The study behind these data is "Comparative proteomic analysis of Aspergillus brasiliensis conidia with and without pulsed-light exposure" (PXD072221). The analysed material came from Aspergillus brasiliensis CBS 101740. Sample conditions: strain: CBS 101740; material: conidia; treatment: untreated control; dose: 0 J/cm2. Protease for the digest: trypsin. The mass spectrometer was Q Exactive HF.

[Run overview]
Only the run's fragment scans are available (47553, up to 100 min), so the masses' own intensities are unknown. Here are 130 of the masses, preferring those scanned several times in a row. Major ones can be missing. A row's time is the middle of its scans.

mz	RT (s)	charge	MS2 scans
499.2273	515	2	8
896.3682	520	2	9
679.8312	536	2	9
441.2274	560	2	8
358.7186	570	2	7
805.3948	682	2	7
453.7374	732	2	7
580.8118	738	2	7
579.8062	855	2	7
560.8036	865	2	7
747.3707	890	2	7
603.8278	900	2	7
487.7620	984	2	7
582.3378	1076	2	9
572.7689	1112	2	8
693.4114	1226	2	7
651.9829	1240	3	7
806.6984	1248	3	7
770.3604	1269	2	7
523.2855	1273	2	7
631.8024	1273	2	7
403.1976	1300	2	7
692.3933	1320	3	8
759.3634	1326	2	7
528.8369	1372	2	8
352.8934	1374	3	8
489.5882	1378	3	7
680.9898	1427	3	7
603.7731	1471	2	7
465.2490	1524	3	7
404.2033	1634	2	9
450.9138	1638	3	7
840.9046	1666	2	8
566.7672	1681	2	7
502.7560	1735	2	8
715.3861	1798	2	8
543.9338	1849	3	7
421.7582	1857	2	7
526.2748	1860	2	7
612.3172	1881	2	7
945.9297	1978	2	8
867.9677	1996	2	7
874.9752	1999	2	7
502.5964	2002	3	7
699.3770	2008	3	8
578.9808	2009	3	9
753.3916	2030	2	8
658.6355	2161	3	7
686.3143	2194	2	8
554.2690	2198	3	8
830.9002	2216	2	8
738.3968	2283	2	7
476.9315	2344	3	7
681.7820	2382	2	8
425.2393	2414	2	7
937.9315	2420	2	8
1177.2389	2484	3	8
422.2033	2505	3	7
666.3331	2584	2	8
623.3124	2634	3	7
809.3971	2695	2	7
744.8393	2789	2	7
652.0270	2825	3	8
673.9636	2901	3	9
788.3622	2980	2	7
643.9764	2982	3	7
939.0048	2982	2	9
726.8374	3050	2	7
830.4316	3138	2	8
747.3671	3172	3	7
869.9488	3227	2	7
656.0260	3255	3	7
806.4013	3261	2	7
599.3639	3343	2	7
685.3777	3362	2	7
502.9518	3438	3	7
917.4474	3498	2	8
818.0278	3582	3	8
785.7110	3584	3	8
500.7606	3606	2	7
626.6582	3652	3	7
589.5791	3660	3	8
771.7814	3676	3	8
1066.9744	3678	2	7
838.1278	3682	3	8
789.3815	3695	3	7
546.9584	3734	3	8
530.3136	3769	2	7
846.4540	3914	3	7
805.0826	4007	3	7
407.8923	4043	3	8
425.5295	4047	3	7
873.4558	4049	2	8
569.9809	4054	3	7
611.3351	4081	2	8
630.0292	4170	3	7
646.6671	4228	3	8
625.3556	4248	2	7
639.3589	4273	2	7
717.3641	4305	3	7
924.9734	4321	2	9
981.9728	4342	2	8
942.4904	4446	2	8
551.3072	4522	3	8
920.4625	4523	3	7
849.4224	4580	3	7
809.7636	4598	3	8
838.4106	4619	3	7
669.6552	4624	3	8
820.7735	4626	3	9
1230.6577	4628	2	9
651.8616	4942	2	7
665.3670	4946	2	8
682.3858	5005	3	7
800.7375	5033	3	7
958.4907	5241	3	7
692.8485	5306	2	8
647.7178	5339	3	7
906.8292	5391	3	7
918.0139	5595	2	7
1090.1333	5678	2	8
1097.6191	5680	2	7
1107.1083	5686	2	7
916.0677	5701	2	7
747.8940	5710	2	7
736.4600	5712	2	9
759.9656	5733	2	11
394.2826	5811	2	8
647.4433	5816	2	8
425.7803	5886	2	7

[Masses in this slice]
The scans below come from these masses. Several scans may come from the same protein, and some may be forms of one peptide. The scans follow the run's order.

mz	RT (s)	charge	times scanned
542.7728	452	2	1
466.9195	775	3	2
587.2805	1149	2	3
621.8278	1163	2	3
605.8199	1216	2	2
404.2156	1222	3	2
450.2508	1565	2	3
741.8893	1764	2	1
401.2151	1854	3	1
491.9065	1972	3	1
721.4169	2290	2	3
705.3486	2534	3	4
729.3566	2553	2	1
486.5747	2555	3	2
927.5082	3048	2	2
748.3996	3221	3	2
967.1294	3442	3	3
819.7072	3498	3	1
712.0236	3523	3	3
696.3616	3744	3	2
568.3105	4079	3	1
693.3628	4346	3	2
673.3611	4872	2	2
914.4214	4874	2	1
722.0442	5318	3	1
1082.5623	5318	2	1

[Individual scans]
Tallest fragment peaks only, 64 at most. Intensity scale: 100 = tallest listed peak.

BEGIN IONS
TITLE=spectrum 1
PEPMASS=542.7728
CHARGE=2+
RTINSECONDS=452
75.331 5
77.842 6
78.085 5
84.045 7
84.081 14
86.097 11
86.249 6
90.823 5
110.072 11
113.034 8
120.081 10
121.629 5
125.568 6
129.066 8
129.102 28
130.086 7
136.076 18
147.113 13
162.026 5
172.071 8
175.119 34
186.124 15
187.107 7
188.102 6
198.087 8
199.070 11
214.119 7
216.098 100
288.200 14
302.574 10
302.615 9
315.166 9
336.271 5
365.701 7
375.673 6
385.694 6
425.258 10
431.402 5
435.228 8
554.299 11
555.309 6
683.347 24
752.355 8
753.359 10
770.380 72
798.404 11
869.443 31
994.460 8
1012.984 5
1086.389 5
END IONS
Peptide: TNVSEEHLR
Estimated confidence: 99%
Runners-up: n/a
From: Dipeptidyl peptidase 3 (ASPBRDRAFT_44409, A0A1L9UIK4)
Ion assignments: 84.045 = E-H2O immonium | 86.097 = L/I immonium | 110.072 = H immonium | 175.119 = y1 | 186.124 = internal NV-CO | 187.107 = internal VS | 188.102 = a2 | 198.087 = b2-H2O | 199.070 = b2-NH3 | 214.119 = internal NV | 216.098 = b2 | 288.200 = y2 | 315.166 = b3 | 385.694 = y6 2+ | 425.258 = y3 | 435.228 = y7 2+ | 554.299 = y4 | 683.347 = y5 | 752.355 = y6-H2O | 753.359 = y6-NH3 | 770.380 = y6 | 869.443 = y7

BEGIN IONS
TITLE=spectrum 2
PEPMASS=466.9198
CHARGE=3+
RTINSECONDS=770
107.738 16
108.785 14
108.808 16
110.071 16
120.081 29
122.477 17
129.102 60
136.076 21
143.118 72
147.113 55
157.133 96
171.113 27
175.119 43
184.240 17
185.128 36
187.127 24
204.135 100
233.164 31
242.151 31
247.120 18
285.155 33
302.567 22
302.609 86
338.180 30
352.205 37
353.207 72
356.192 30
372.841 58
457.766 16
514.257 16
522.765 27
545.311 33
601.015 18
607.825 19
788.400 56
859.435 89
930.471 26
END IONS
Peptide: LAGLNAANENQKR
Estimated confidence: 99%
Runners-up: n/a
From: Dipeptidyl peptidase 3 (ASPBRDRAFT_44409, A0A1L9UIK4)
Ion assignments: 157.133 = a2 | 175.119 = y1 | 185.128 = b2 | 242.151 = b3 | 285.155 = internal GLN | 356.192 = internal AGLN | 514.257 = y9-NH3 2+ | 522.765 = y9 2+ | 545.311 = y4 | 607.825 = y11 2+ | 788.400 = y6 | 859.435 = y7 | 930.471 = y8

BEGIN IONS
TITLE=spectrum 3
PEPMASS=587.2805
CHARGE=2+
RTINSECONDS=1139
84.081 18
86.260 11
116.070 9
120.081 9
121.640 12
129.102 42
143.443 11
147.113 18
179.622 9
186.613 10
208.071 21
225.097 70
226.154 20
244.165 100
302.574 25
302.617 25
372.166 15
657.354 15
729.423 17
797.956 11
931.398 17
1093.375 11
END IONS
Peptide: SHFDNLTDPK
Estimated confidence: 90%
Runners-up: n/a
From: Dipeptidyl peptidase 3 (ASPBRDRAFT_44409, A0A1L9UIK4)
Ion assignments: 84.081 = K-NH3 immonium | 120.081 = F immonium | 129.102 = y1-H2O | 147.113 = y1 | 225.097 = b2 | 226.154 = y2-H2O | 244.165 = y2 | 372.166 = b3

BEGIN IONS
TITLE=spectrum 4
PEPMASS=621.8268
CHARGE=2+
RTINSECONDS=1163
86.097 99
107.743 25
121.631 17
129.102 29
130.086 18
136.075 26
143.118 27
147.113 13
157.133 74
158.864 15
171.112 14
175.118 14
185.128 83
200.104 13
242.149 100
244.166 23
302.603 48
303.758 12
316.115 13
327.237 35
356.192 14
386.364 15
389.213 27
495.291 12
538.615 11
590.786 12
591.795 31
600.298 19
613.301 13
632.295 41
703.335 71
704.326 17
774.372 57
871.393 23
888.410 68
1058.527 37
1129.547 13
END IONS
Relative to scan 2, this peptide measures about 156.10 Da lighter. Recurring here: that scan's b2 and b3. Moved by the same mass: scan 2's y4 to 389.213 (y3 here), y6 to 632.295 (y5 here), y7 to 703.335 (y6 here), y8 to 774.372 (y7 here).
Peptide: LAGLNAANENQK
Estimated confidence: 99%
Runners-up: n/a
From: Dipeptidyl peptidase 3 (ASPBRDRAFT_44409, A0A1L9UIK4)
Ion assignments: 86.097 = L/I immonium | 129.102 = y1-H2O | 130.086 = y1-NH3 | 143.118 = internal GL-CO | 147.113 = y1 | 157.133 = a2 | 171.112 = internal GL | 185.128 = b2 | 242.149 = b3 | 356.192 = internal AGLN | 389.213 = y3 | 613.301 = parent-NH3 2+ | 632.295 = y5 | 703.335 = y6 | 774.372 = y7 | 871.393 = y8-NH3 | 888.410 = y8 | 1058.527 = y10 | 1129.547 = y11

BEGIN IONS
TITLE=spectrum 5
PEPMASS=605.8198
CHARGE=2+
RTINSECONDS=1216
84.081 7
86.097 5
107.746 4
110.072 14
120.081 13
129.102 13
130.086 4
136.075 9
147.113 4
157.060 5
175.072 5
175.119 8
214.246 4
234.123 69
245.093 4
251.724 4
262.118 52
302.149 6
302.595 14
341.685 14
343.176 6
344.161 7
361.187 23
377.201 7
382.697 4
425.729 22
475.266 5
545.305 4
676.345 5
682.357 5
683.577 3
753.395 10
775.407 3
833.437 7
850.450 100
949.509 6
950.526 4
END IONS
Peptide: NFVPAHEQIR
Estimated confidence: 99%
Runners-up: n/a
From: Formate dehydrogenase (ASPBRDRAFT_132104, A0A1L9UBY3)
Ion assignments: 86.097 = L/I immonium | 110.072 = H immonium | 120.081 = F immonium | 175.119 = y1 | 234.123 = a2 | 245.093 = b2-NH3 | 262.118 = b2 | 341.685 = y5 2+ | 343.176 = b3-H2O | 344.161 = b3-NH3 | 361.187 = b3 | 377.201 = y6 2+ | 425.729 = y7 2+ | 475.266 = y8 2+ | 545.305 = y4 | 682.357 = y5 | 753.395 = y6 | 833.437 = y7-NH3 | 850.450 = y7 | 949.509 = y8

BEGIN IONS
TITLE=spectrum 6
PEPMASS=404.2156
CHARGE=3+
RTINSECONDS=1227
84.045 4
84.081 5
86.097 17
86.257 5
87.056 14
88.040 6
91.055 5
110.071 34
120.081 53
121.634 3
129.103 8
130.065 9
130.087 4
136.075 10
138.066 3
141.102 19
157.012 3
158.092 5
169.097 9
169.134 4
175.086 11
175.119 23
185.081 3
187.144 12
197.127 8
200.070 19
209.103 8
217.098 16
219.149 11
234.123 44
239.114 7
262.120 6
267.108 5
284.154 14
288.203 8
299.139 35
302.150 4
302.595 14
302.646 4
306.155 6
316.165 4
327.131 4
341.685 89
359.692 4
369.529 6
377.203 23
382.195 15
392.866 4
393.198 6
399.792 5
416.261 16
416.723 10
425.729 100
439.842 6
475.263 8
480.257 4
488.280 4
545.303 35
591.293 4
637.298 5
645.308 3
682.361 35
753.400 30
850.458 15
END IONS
Same neutral mass as scan 5, at another charge and at about the same time. Shared peaks include scan 5's y4, y5, y5 2+, y6, y6 2+, y7, y7 2+ and y8 2+.
Peptide: NFVPAHEQIR
Estimated confidence: 99%
Runners-up: n/a
From: Formate dehydrogenase (ASPBRDRAFT_132104, A0A1L9UBY3)
Ion assignments: 84.045 = E-H2O immonium | 86.097 = L/I immonium | 87.056 = a1 | 110.071 = H immonium | 120.081 = F immonium | 141.102 = internal PA-CO | 158.092 = y1-NH3 | 169.097 = internal PA | 169.134 = internal VP-CO | 175.119 = y1 | 197.127 = internal VP | 209.103 = internal AH | 234.123 = a2 | 239.114 = internal HE-CO | 262.120 = b2 | 267.108 = internal HE | 284.154 = y7 3+ | 288.203 = y2 | 306.155 = internal PAH | 341.685 = y5 2+ | 377.203 = y6 2+ | 416.261 = y3 | 416.723 = y7-H2O 2+ | 425.729 = y7 2+ | 475.263 = y8 2+ | 545.303 = y4 | 682.361 = y5 | 753.400 = y6 | 850.458 = y7

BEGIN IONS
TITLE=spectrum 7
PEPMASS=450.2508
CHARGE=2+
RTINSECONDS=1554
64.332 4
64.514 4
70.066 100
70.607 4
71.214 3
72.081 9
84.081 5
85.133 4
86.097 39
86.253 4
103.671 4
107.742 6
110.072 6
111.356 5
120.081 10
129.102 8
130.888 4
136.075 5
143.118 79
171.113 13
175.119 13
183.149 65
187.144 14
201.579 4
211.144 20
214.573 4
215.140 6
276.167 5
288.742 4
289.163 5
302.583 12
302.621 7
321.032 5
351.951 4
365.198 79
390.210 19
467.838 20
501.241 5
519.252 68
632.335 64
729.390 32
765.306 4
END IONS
Peptide: GLPLENTR
Estimated confidence: 99%
Runners-up: n/a
From: Dipeptidyl peptidase 3 (ASPBRDRAFT_44409, A0A1L9UIK4)
Ion assignments: 70.066 = P immonium | 86.097 = L/I immonium | 143.118 = a2 | 171.113 = b2 | 175.119 = y1 | 183.149 = internal LP-CO | 211.144 = internal LP | 276.167 = y2 | 365.198 = y6 2+ | 390.210 = y3 | 501.241 = y4-H2O | 519.252 = y4 | 632.335 = y5 | 729.390 = y6

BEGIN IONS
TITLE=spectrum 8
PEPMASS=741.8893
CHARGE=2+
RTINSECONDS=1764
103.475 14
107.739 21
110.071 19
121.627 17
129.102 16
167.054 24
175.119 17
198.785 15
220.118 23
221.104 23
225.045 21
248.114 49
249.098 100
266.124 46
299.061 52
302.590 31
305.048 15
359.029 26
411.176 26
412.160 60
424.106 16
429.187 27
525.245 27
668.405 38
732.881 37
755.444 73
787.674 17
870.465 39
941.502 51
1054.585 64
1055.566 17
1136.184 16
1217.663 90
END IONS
Peptide: QHYLADSPPTVVR
Estimated confidence: 99%
Runners-up: n/a
From: Dipeptidyl peptidase 3 (ASPBRDRAFT_44409, A0A1L9UIK4)
Ion assignments: 110.071 = H immonium | 175.119 = y1 | 248.114 = b2-H2O | 249.098 = b2-NH3 | 266.124 = b2 | 411.176 = b3-H2O | 412.160 = b3-NH3 | 429.187 = b3 | 525.245 = b4-NH3 | 668.405 = y6 | 732.881 = parent-H2O 2+ | 755.444 = y7 | 870.465 = y8 | 941.502 = y9 | 1054.585 = y10

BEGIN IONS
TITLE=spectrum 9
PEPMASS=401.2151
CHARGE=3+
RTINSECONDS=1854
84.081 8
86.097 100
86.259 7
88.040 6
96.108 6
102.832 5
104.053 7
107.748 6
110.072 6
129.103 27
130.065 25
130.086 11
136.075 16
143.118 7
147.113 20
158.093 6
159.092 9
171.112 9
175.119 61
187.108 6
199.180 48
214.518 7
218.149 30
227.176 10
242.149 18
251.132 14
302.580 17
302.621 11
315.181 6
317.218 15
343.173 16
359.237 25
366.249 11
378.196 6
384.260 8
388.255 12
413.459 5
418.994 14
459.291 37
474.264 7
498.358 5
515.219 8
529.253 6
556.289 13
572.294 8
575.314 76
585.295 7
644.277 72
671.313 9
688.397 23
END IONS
Peptide: RGEWDVAAVAK
Estimated confidence: 99%
Runners-up: n/a
From: Formate dehydrogenase (ASPBRDRAFT_132104, A0A1L9UBY3)
Ion assignments: 84.081 = K-NH3 immonium | 88.040 = D immonium | 129.103 = y1-H2O | 130.086 = y1-NH3 | 147.113 = y1 | 159.092 = W immonium | 218.149 = y2 | 242.149 = internal VAA | 315.181 = a3 | 317.218 = y3 | 343.173 = b3 | 388.255 = y4 | 459.291 = y5 | 529.253 = b4 | 644.277 = b5

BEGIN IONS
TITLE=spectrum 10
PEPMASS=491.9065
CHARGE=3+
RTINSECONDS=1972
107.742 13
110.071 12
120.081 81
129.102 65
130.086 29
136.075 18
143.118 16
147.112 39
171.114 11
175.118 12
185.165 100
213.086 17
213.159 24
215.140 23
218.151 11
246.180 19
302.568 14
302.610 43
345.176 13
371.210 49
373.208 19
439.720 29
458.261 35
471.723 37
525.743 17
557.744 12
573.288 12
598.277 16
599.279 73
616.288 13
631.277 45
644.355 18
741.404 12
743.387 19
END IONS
Peptide: LVFGDYREEM[+15.9949]AK
Estimated confidence: 90%
Runners-up: n/a
From: Dipeptidyl peptidase 3 (ASPBRDRAFT_44409, A0A1L9UIK4)
Ion assignments: 120.081 = F immonium | 129.102 = y1-H2O | 130.086 = y1-NH3 | 136.075 = Y immonium | 147.112 = y1 | 185.165 = a2 | 213.159 = b2 | 218.151 = y2 | 439.720 = y7-CH4SO 2+ | 471.723 = y7 2+ | 525.743 = y9-CH4SO 2+ | 557.744 = y9 2+ | 599.279 = y10-CH4SO 2+ | 631.277 = y10 2+
Likely also present: KTDPSSLGIDPDVK [z=3] - 246.180 = y2 | 345.176 = b3 | 458.261 = y4 | 573.288 = y5 | 616.288 = b6 | 743.387 = y7

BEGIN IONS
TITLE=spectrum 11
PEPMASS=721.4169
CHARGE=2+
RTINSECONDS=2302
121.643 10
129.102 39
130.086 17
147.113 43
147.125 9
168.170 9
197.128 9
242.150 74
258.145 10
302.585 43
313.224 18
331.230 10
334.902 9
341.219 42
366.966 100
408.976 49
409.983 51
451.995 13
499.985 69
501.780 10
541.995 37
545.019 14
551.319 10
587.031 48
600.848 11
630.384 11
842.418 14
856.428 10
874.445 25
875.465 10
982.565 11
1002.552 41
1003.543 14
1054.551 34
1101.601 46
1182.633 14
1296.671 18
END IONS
Peptide: GAIVVKEDVAEAIK
Estimated confidence: 99%
Runners-up: n/a
From: Formate dehydrogenase (ASPBRDRAFT_132104, A0A1L9UBY3)
Ion assignments: 129.102 = y1-H2O | 130.086 = y1-NH3 | 147.113 = y1 | 242.150 = b3 | 313.224 = y3-H2O | 331.230 = y3 | 341.219 = b4 | 501.780 = y9 2+ | 551.319 = y10 2+ | 600.848 = y11 2+ | 630.384 = y6 | 856.428 = y8-H2O | 874.445 = y8 | 982.565 = b10 | 1002.552 = y9 | 1101.601 = y10 | 1182.633 = b12

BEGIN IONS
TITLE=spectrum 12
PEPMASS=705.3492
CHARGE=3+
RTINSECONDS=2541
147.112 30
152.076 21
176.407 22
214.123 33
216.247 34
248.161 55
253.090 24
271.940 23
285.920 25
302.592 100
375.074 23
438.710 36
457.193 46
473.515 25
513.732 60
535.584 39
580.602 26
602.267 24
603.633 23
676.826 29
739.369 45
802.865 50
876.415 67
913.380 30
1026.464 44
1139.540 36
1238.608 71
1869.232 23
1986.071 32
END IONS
Peptide: HDYRPEDLIVHGGDYVTK
Estimated confidence: 99%
Runners-up: n/a
From: Formate dehydrogenase (ASPBRDRAFT_132104, A0A1L9UBY3)
Ion assignments: 147.112 = y1 | 248.161 = y2 | 253.090 = b2 | 438.710 = y8 2+ | 457.193 = b7 2+ | 513.732 = b8 2+ | 739.369 = y7 | 802.865 = b14 2+ | 876.415 = y8 | 913.380 = b7 | 1026.464 = b8 | 1139.540 = b9 | 1238.608 = b10

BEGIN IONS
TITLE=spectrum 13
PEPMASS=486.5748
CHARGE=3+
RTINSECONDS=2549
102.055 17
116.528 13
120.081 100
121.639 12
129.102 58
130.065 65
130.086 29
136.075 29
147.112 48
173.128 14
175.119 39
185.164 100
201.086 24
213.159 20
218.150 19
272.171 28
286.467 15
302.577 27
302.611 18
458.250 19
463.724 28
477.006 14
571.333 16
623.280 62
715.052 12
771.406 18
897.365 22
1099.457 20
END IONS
Compared with scan 10, the neutral mass is about 16.00 Da lighter. The peaks in common include that scan's b2, y1 and y2. Shifted by that mass, divided by the ion's charge: that scan's y7 2+ to 463.724, y10 2+ to 623.280.
Peptide: LVFGDYREEMAK
Estimated confidence: 90%
Runners-up: n/a
From: Dipeptidyl peptidase 3 (ASPBRDRAFT_44409, A0A1L9UIK4)
Ion assignments: 102.055 = E immonium | 120.081 = F immonium | 129.102 = y1-H2O | 130.086 = y1-NH3 | 136.075 = Y immonium | 147.112 = y1 | 185.164 = a2 | 213.159 = b2 | 218.150 = y2 | 463.724 = y7 2+ | 623.280 = y10 2+

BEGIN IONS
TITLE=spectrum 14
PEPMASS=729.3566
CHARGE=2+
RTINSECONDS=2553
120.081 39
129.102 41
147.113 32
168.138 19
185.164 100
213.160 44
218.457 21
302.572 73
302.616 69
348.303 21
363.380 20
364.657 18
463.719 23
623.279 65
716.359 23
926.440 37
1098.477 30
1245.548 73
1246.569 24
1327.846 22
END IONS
The same neutral mass as scan 13, at another charge and at about the same time. The peaks in common include scan 13's b2, y1, y7 2+ and y10 2+.
Peptide: LVFGDYREEMAK
Estimated confidence: 90%
Runners-up: n/a
From: Dipeptidyl peptidase 3 (ASPBRDRAFT_44409, A0A1L9UIK4)
Ion assignments: 120.081 = F immonium | 129.102 = y1-H2O | 147.113 = y1 | 185.164 = a2 | 213.160 = b2 | 463.719 = y7 2+ | 623.279 = y10 2+ | 926.440 = y7 | 1098.477 = y9 | 1245.548 = y10

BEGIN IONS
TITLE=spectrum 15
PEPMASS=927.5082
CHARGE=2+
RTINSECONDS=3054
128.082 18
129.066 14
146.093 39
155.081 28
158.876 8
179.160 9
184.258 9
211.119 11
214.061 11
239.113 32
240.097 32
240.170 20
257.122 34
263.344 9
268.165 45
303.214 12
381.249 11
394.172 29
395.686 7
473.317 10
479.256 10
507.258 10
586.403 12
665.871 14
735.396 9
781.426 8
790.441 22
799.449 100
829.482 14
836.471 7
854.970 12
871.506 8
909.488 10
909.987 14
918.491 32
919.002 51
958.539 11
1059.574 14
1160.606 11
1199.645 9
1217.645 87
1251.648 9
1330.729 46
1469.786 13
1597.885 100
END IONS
Peptide: QQPGLLGTTENELGLRK
Estimated confidence: 99%
Runners-up: n/a
From: Formate dehydrogenase (ASPBRDRAFT_132104, A0A1L9UBY3)
Ion assignments: 155.081 = internal PG | 239.113 = b2-H2O | 240.097 = b2-NH3 | 257.122 = b2 | 268.165 = internal PGL | 303.214 = y2 | 381.249 = internal PGLL | 394.172 = b4-NH3 | 473.317 = y4 | 507.258 = b5-NH3 | 586.403 = y5 | 665.871 = y12 2+ | 790.441 = y15-H2O 2+ | 799.449 = y15 2+ | 829.482 = y7 | 854.970 = y16-NH3 2+ | 918.491 = parent-H2O 2+ | 919.002 = parent-NH3 2+ | 958.539 = y8 | 1059.574 = y9 | 1160.606 = y10 | 1199.645 = y11-H2O | 1217.645 = y11 | 1330.729 = y12 | 1597.885 = y15

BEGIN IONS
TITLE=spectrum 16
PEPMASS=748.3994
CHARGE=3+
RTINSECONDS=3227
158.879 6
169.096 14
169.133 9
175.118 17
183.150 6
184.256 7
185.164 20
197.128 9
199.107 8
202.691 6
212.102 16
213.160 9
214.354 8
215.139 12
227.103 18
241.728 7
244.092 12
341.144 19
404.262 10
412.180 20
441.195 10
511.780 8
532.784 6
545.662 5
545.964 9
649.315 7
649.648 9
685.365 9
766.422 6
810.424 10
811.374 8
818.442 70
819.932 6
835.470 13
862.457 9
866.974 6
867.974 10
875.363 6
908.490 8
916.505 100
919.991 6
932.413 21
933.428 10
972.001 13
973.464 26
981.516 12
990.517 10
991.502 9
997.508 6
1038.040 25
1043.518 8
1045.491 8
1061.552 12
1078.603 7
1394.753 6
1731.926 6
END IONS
Peptide: APNEPVPFIAEKDLEVYRR
Estimated confidence: 90%
Runners-up: n/a
From: Dipeptidyl peptidase 3 (ASPBRDRAFT_44409, A0A1L9UIK4)
Ion assignments: 169.096 = b2 | 175.118 = y1 | 341.144 = internal PNE | 412.180 = b4 | 818.442 = y13 2+ | 835.470 = y6 | 867.974 = y14 2+ | 916.505 = y15 2+ | 1038.040 = y17 2+ | 1078.603 = y8

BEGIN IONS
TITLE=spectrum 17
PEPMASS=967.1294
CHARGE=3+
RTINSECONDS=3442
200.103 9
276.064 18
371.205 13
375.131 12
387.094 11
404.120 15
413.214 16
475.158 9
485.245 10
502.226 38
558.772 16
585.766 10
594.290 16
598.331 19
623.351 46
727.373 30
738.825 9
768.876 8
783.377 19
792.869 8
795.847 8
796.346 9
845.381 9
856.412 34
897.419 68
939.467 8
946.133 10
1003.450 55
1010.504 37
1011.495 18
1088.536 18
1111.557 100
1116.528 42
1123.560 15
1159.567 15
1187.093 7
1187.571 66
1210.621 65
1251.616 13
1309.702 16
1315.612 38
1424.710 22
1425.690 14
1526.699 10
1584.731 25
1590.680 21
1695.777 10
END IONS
Peptide: RVDNLEEM[+15.9949]LAQC[+57.0215]DVVTINC[+57.0215]PLHEK
Estimated confidence: 99%
Runners-up: n/a
From: Formate dehydrogenase (ASPBRDRAFT_132104, A0A1L9UBY3)
Ion assignments: 200.103 = internal AQ | 276.064 = internal C[+57.0215]D | 371.205 = b3 | 375.131 = internal C[+57.0215]DV | 404.120 = internal QC[+57.0215]D | 413.214 = y3 | 475.158 = internal AQC[+57.0215]D | 485.245 = b4 | 502.226 = b8 2+ | 558.772 = b9 2+ | 585.766 = b10-NH3 2+ | 594.290 = b10 2+ | 598.331 = b5 | 623.351 = y5 | 727.373 = b6 | 783.377 = y6 | 792.869 = y13 2+ | 795.847 = b13 2+ | 796.346 = b13 2+ iso1 | 845.381 = b14 2+ | 856.412 = b7 | 897.419 = y7 | 1003.450 = b8 | 1010.504 = y8 | 1088.536 = a9 | 1111.557 = y9 | 1116.528 = b9 | 1187.571 = b10 | 1210.621 = y10 | 1309.702 = y11 | 1315.612 = b11 | 1424.710 = y12 | 1584.731 = y13 | 1590.680 = b13 | 1695.777 = y14-NH3

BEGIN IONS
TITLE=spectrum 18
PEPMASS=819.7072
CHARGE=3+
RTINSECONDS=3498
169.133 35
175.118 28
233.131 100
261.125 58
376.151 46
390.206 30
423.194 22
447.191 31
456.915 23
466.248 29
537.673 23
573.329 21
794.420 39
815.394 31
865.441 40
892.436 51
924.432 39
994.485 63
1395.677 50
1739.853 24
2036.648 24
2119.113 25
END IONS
Peptide: M[+15.9949]LDAYAM[+15.9949]SFGSGSIEAFKESQR
Estimated confidence: 99%
Runners-up: n/a
From: Dipeptidyl peptidase 3 (ASPBRDRAFT_44409, A0A1L9UIK4)
Ion assignments: 175.118 = y1 | 233.131 = a2 | 261.125 = b2 | 376.151 = b3 | 390.206 = y3 | 447.191 = b4 | 794.420 = y6 | 815.394 = y15 2+ | 865.441 = y7 | 924.432 = y17 2+ | 994.485 = y8 | 1395.677 = y13

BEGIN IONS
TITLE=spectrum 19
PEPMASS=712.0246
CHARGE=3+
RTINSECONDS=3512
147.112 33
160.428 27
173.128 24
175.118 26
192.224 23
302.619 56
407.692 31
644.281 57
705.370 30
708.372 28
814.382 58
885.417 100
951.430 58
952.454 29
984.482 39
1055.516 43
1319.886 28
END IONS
Peptide: RGEWDVAAVAKNEFDLEGK
Estimated confidence: 90%
Runners-up: n/a
From: Formate dehydrogenase (ASPBRDRAFT_132104, A0A1L9UBY3)
Ion assignments: 147.112 = y1 | 407.692 = b7 2+ | 644.281 = b5 | 814.382 = b7 | 885.417 = b8 | 951.430 = y8 | 952.454 = y17-NH3 2+ | 984.482 = b9 | 1055.516 = b10

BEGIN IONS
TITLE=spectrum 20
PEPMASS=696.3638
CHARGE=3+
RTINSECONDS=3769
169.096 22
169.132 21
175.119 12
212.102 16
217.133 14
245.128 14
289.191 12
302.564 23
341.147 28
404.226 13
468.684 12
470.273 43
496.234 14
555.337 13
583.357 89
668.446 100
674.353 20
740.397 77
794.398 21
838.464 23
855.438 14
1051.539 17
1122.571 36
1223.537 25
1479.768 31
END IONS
Relative to scan 16, this peptide measures about 156.11 Da lighter. Shared peaks include scan 16's b2 and y1. Shifted by that mass, divided by the ion's charge: that scan's y13 2+ to 740.397 (y12 2+ here), y15 2+ to 838.464 (y14 2+ here).
Peptide: APNEPVPFIAEKDLEVYR
Estimated confidence: 90%
Runners-up: n/a
From: Dipeptidyl peptidase 3 (ASPBRDRAFT_44409, A0A1L9UIK4)
Ion assignments: 169.096 = b2 | 175.119 = y1 | 341.147 = internal PNE | 740.397 = y12 2+ | 794.398 = y6 | 838.464 = y14 2+ | 1051.539 = y8 | 1122.571 = y9 | 1479.768 = y12

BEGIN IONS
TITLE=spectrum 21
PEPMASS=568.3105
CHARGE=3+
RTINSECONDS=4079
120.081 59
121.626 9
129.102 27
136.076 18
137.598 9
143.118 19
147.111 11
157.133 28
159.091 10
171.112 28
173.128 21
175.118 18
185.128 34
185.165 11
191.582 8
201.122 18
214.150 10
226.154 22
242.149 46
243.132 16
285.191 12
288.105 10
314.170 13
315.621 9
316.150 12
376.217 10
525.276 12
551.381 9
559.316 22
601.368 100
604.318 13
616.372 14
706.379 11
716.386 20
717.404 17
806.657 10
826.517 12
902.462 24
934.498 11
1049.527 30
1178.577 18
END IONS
Peptide: AGLVALEFWDPKTQK
Estimated confidence: 99%
Runners-up: n/a
From: Dipeptidyl peptidase 3 (ASPBRDRAFT_44409, A0A1L9UIK4)
Ion assignments: 120.081 = F immonium | 129.102 = y1-H2O | 143.118 = internal GL-CO | 147.111 = y1 | 157.133 = internal AL-CO | 159.091 = W immonium | 171.112 = internal GL | 185.128 = internal AL | 214.150 = a3 | 226.154 = internal PK | 242.149 = b3 | 243.132 = internal LE | 314.170 = internal ALE | 376.217 = y3 | 525.276 = y8 2+ | 601.368 = y5 | 706.379 = b13-NH3 2+ | 716.386 = y6 | 902.462 = y7 | 1049.527 = y8 | 1178.577 = y9

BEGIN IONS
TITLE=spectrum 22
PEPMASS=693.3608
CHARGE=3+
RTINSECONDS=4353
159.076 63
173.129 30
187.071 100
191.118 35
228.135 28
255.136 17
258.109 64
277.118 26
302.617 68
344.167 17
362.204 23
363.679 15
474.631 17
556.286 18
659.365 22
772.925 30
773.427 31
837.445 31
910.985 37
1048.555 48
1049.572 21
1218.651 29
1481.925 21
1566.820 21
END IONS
Peptide: DAAFEVQVGIHELLGHGTGK
Estimated confidence: 90%
Runners-up: n/a
From: Dipeptidyl peptidase 3 (ASPBRDRAFT_44409, A0A1L9UIK4)
Ion assignments: 159.076 = a2 | 187.071 = b2 | 228.135 = internal VQ | 258.109 = b3 | 277.118 = internal FE | 362.204 = y4 | 556.286 = y6 | 659.365 = y13 2+ | 772.925 = y15 2+ | 773.427 = y15 2+ iso1 | 837.445 = y16 2+ | 910.985 = y17 2+ | 1048.555 = y10 | 1218.651 = y12

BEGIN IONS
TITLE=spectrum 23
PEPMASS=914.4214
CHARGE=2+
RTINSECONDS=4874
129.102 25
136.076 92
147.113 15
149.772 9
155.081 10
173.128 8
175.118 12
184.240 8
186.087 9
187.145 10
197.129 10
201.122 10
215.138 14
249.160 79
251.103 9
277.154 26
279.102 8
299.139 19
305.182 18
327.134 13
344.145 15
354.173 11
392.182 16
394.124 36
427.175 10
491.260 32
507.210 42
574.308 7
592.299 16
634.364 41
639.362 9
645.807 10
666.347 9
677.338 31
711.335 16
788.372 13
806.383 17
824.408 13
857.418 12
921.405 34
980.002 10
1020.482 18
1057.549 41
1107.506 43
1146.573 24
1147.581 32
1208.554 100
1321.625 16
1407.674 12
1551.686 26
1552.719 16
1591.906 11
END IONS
Peptide: LYDDITSVDEWWGTK
Estimated confidence: 99%
Runners-up: n/a
From: Dipeptidyl peptidase 3 (ASPBRDRAFT_44409, A0A1L9UIK4)
Ion assignments: 129.102 = y1-H2O | 136.076 = Y immonium | 147.113 = y1 | 187.145 = internal IT-CO | 197.129 = internal IT-H2O | 215.138 = internal IT | 249.160 = a2 | 277.154 = b2 | 305.182 = y3 | 344.145 = internal DDI | 392.182 = b3 | 394.124 = internal YDD | 491.260 = y4 | 507.210 = b4 | 677.338 = y5 | 788.372 = y6-H2O | 806.383 = y6 | 921.405 = y7 | 1020.482 = y8 | 1107.506 = y9 | 1208.554 = y10 | 1321.625 = y11 | 1551.686 = y13

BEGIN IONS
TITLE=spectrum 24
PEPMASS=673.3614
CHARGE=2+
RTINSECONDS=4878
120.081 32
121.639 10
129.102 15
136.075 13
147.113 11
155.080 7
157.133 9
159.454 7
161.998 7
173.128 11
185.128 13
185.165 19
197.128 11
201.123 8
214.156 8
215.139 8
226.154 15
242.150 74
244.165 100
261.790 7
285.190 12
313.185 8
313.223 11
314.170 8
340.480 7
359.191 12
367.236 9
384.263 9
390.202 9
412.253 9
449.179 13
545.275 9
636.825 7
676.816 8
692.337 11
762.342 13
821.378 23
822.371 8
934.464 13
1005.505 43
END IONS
Against scan 21, the neutral mass is about 357.20 Da lighter. The peaks in common include scan 21's b3 and y1. Shifted by that mass: that scan's y5 to 244.165 (y2 here), y6 to 359.191 (y3 here), y8 to 692.337 (y5 here), y9 to 821.378 (y6 here).
Peptide: AGLVALEFWDPK
Estimated confidence: 99%
Runners-up: n/a
From: Dipeptidyl peptidase 3 (ASPBRDRAFT_44409, A0A1L9UIK4)
Ion assignments: 120.081 = F immonium | 129.102 = y1-H2O | 147.113 = y1 | 157.133 = internal AL-CO | 185.128 = internal AL | 214.156 = a3 | 226.154 = y2-H2O | 242.150 = b3 | 244.165 = y2 | 314.170 = internal ALE | 359.191 = y3 | 390.202 = internal LEF | 412.253 = b5 | 449.179 = internal FWD | 545.275 = y4 | 692.337 = y5 | 821.378 = y6 | 934.464 = y7 | 1005.505 = y8

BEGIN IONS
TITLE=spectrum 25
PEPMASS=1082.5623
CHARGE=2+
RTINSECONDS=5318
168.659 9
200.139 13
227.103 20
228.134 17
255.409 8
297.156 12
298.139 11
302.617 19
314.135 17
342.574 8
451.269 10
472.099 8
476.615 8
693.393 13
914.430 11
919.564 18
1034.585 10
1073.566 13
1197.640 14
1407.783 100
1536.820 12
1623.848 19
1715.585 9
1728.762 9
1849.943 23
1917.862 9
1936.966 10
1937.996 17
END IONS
Peptide: QVSPESEPIYDLILELYR
Estimated confidence: 99%
Runners-up: n/a
From: Dipeptidyl peptidase 3 (ASPBRDRAFT_44409, A0A1L9UIK4)
Ion assignments: 200.139 = a2 | 227.103 = internal PE | 228.134 = b2 | 297.156 = b3-H2O | 298.139 = b3-NH3 | 314.135 = internal SPE | 451.269 = y3 | 693.393 = y5 | 919.564 = y7 | 1034.585 = y8 | 1073.566 = parent-H2O 2+ | 1197.640 = y9 | 1407.783 = y11 | 1536.820 = y12 | 1623.848 = y13 | 1849.943 = y15 | 1936.966 = y16

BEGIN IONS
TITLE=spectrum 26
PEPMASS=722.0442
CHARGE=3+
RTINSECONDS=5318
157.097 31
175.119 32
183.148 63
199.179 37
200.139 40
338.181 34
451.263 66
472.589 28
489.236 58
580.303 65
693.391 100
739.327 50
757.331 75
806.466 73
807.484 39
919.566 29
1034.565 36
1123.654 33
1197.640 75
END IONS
The same neutral mass as scan 25, at another charge and at about the same time. Recurring here: that scan's y3, y5, y7, y8 and y9.
Peptide: QVSPESEPIYDLILELYR
Estimated confidence: 99%
Runners-up: n/a
From: Dipeptidyl peptidase 3 (ASPBRDRAFT_44409, A0A1L9UIK4)
Ion assignments: 175.119 = y1 | 200.139 = a2 | 338.181 = y2 | 451.263 = y3 | 580.303 = y4 | 693.391 = y5 | 739.327 = b7-H2O | 757.331 = b7 | 806.466 = y6 | 919.566 = y7 | 1034.565 = y8 | 1197.640 = y9

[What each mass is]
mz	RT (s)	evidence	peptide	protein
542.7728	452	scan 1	TNVSEEHLR	Dipeptidyl peptidase 3 (A0A1L9UIK4)
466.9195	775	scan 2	LAGLNAANENQKR	Dipeptidyl peptidase 3 (A0A1L9UIK4)
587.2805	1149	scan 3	SHFDNLTDPK	Dipeptidyl peptidase 3 (A0A1L9UIK4)
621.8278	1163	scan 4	LAGLNAANENQK	Dipeptidyl peptidase 3 (A0A1L9UIK4)
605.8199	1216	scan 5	NFVPAHEQIR	Formate dehydrogenase (A0A1L9UBY3)
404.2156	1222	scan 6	NFVPAHEQIR	Formate dehydrogenase (A0A1L9UBY3)
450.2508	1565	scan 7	GLPLENTR	Dipeptidyl peptidase 3 (A0A1L9UIK4)
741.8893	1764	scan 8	QHYLADSPPTVVR	Dipeptidyl peptidase 3 (A0A1L9UIK4)
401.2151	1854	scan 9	RGEWDVAAVAK	Formate dehydrogenase (A0A1L9UBY3)
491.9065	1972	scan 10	LVFGDYREEM[+15.9949]AK	Dipeptidyl peptidase 3 (A0A1L9UIK4)
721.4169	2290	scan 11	GAIVVKEDVAEAIK	Formate dehydrogenase (A0A1L9UBY3)
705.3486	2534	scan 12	HDYRPEDLIVHGGDYVTK	Formate dehydrogenase (A0A1L9UBY3)
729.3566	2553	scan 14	LVFGDYREEMAK	Dipeptidyl peptidase 3 (A0A1L9UIK4)
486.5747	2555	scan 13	LVFGDYREEMAK	Dipeptidyl peptidase 3 (A0A1L9UIK4)
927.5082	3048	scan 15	QQPGLLGTTENELGLRK	Formate dehydrogenase (A0A1L9UBY3)
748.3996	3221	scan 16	APNEPVPFIAEKDLEVYRR	Dipeptidyl peptidase 3 (A0A1L9UIK4)
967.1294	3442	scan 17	RVDNLEEM[+15.9949]LAQC[+57.0215]DVVTINC[+57.0215]PLHEK	Formate dehydrogenase (A0A1L9UBY3)
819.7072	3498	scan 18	M[+15.9949]LDAYAM[+15.9949]SFGSGSIEAFKESQR	Dipeptidyl peptidase 3 (A0A1L9UIK4)
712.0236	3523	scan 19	RGEWDVAAVAKNEFDLEGK	Formate dehydrogenase (A0A1L9UBY3)
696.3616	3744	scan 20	APNEPVPFIAEKDLEVYR	Dipeptidyl peptidase 3 (A0A1L9UIK4)
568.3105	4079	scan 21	AGLVALEFWDPKTQK	Dipeptidyl peptidase 3 (A0A1L9UIK4)
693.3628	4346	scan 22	DAAFEVQVGIHELLGHGTGK	Dipeptidyl peptidase 3 (A0A1L9UIK4)
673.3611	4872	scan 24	AGLVALEFWDPK	Dipeptidyl peptidase 3 (A0A1L9UIK4)
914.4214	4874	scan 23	LYDDITSVDEWWGTK	Dipeptidyl peptidase 3 (A0A1L9UIK4)
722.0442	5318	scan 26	QVSPESEPIYDLILELYR	Dipeptidyl peptidase 3 (A0A1L9UIK4)
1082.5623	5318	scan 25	QVSPESEPIYDLILELYR	Dipeptidyl peptidase 3 (A0A1L9UIK4)

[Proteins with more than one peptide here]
- Scans 1, 2, 3, 4, 7, 8, 10, 13, 14, 16, 18, 20, 21, 22, 23, 24, 25 and 26: 15 peptides of Dipeptidyl peptidase 3 (ASPBRDRAFT_44409, A0A1L9UIK4). These scans cover residues 7-19, 24-33, 55-72, 85-93, 195-202, 248-259, 266-300, 419-437, 440-459, 556-570 and 645-659 of its 707 residues.
- Scans 5, 6, 9, 11, 12, 15, 17 and 19: 7 peptides of Formate dehydrogenase (ASPBRDRAFT_132104, A0A1L9UBY3). These scans cover residues 71-87, 192-220, 266-289, 314-327 and 394-411 of its 419 residues.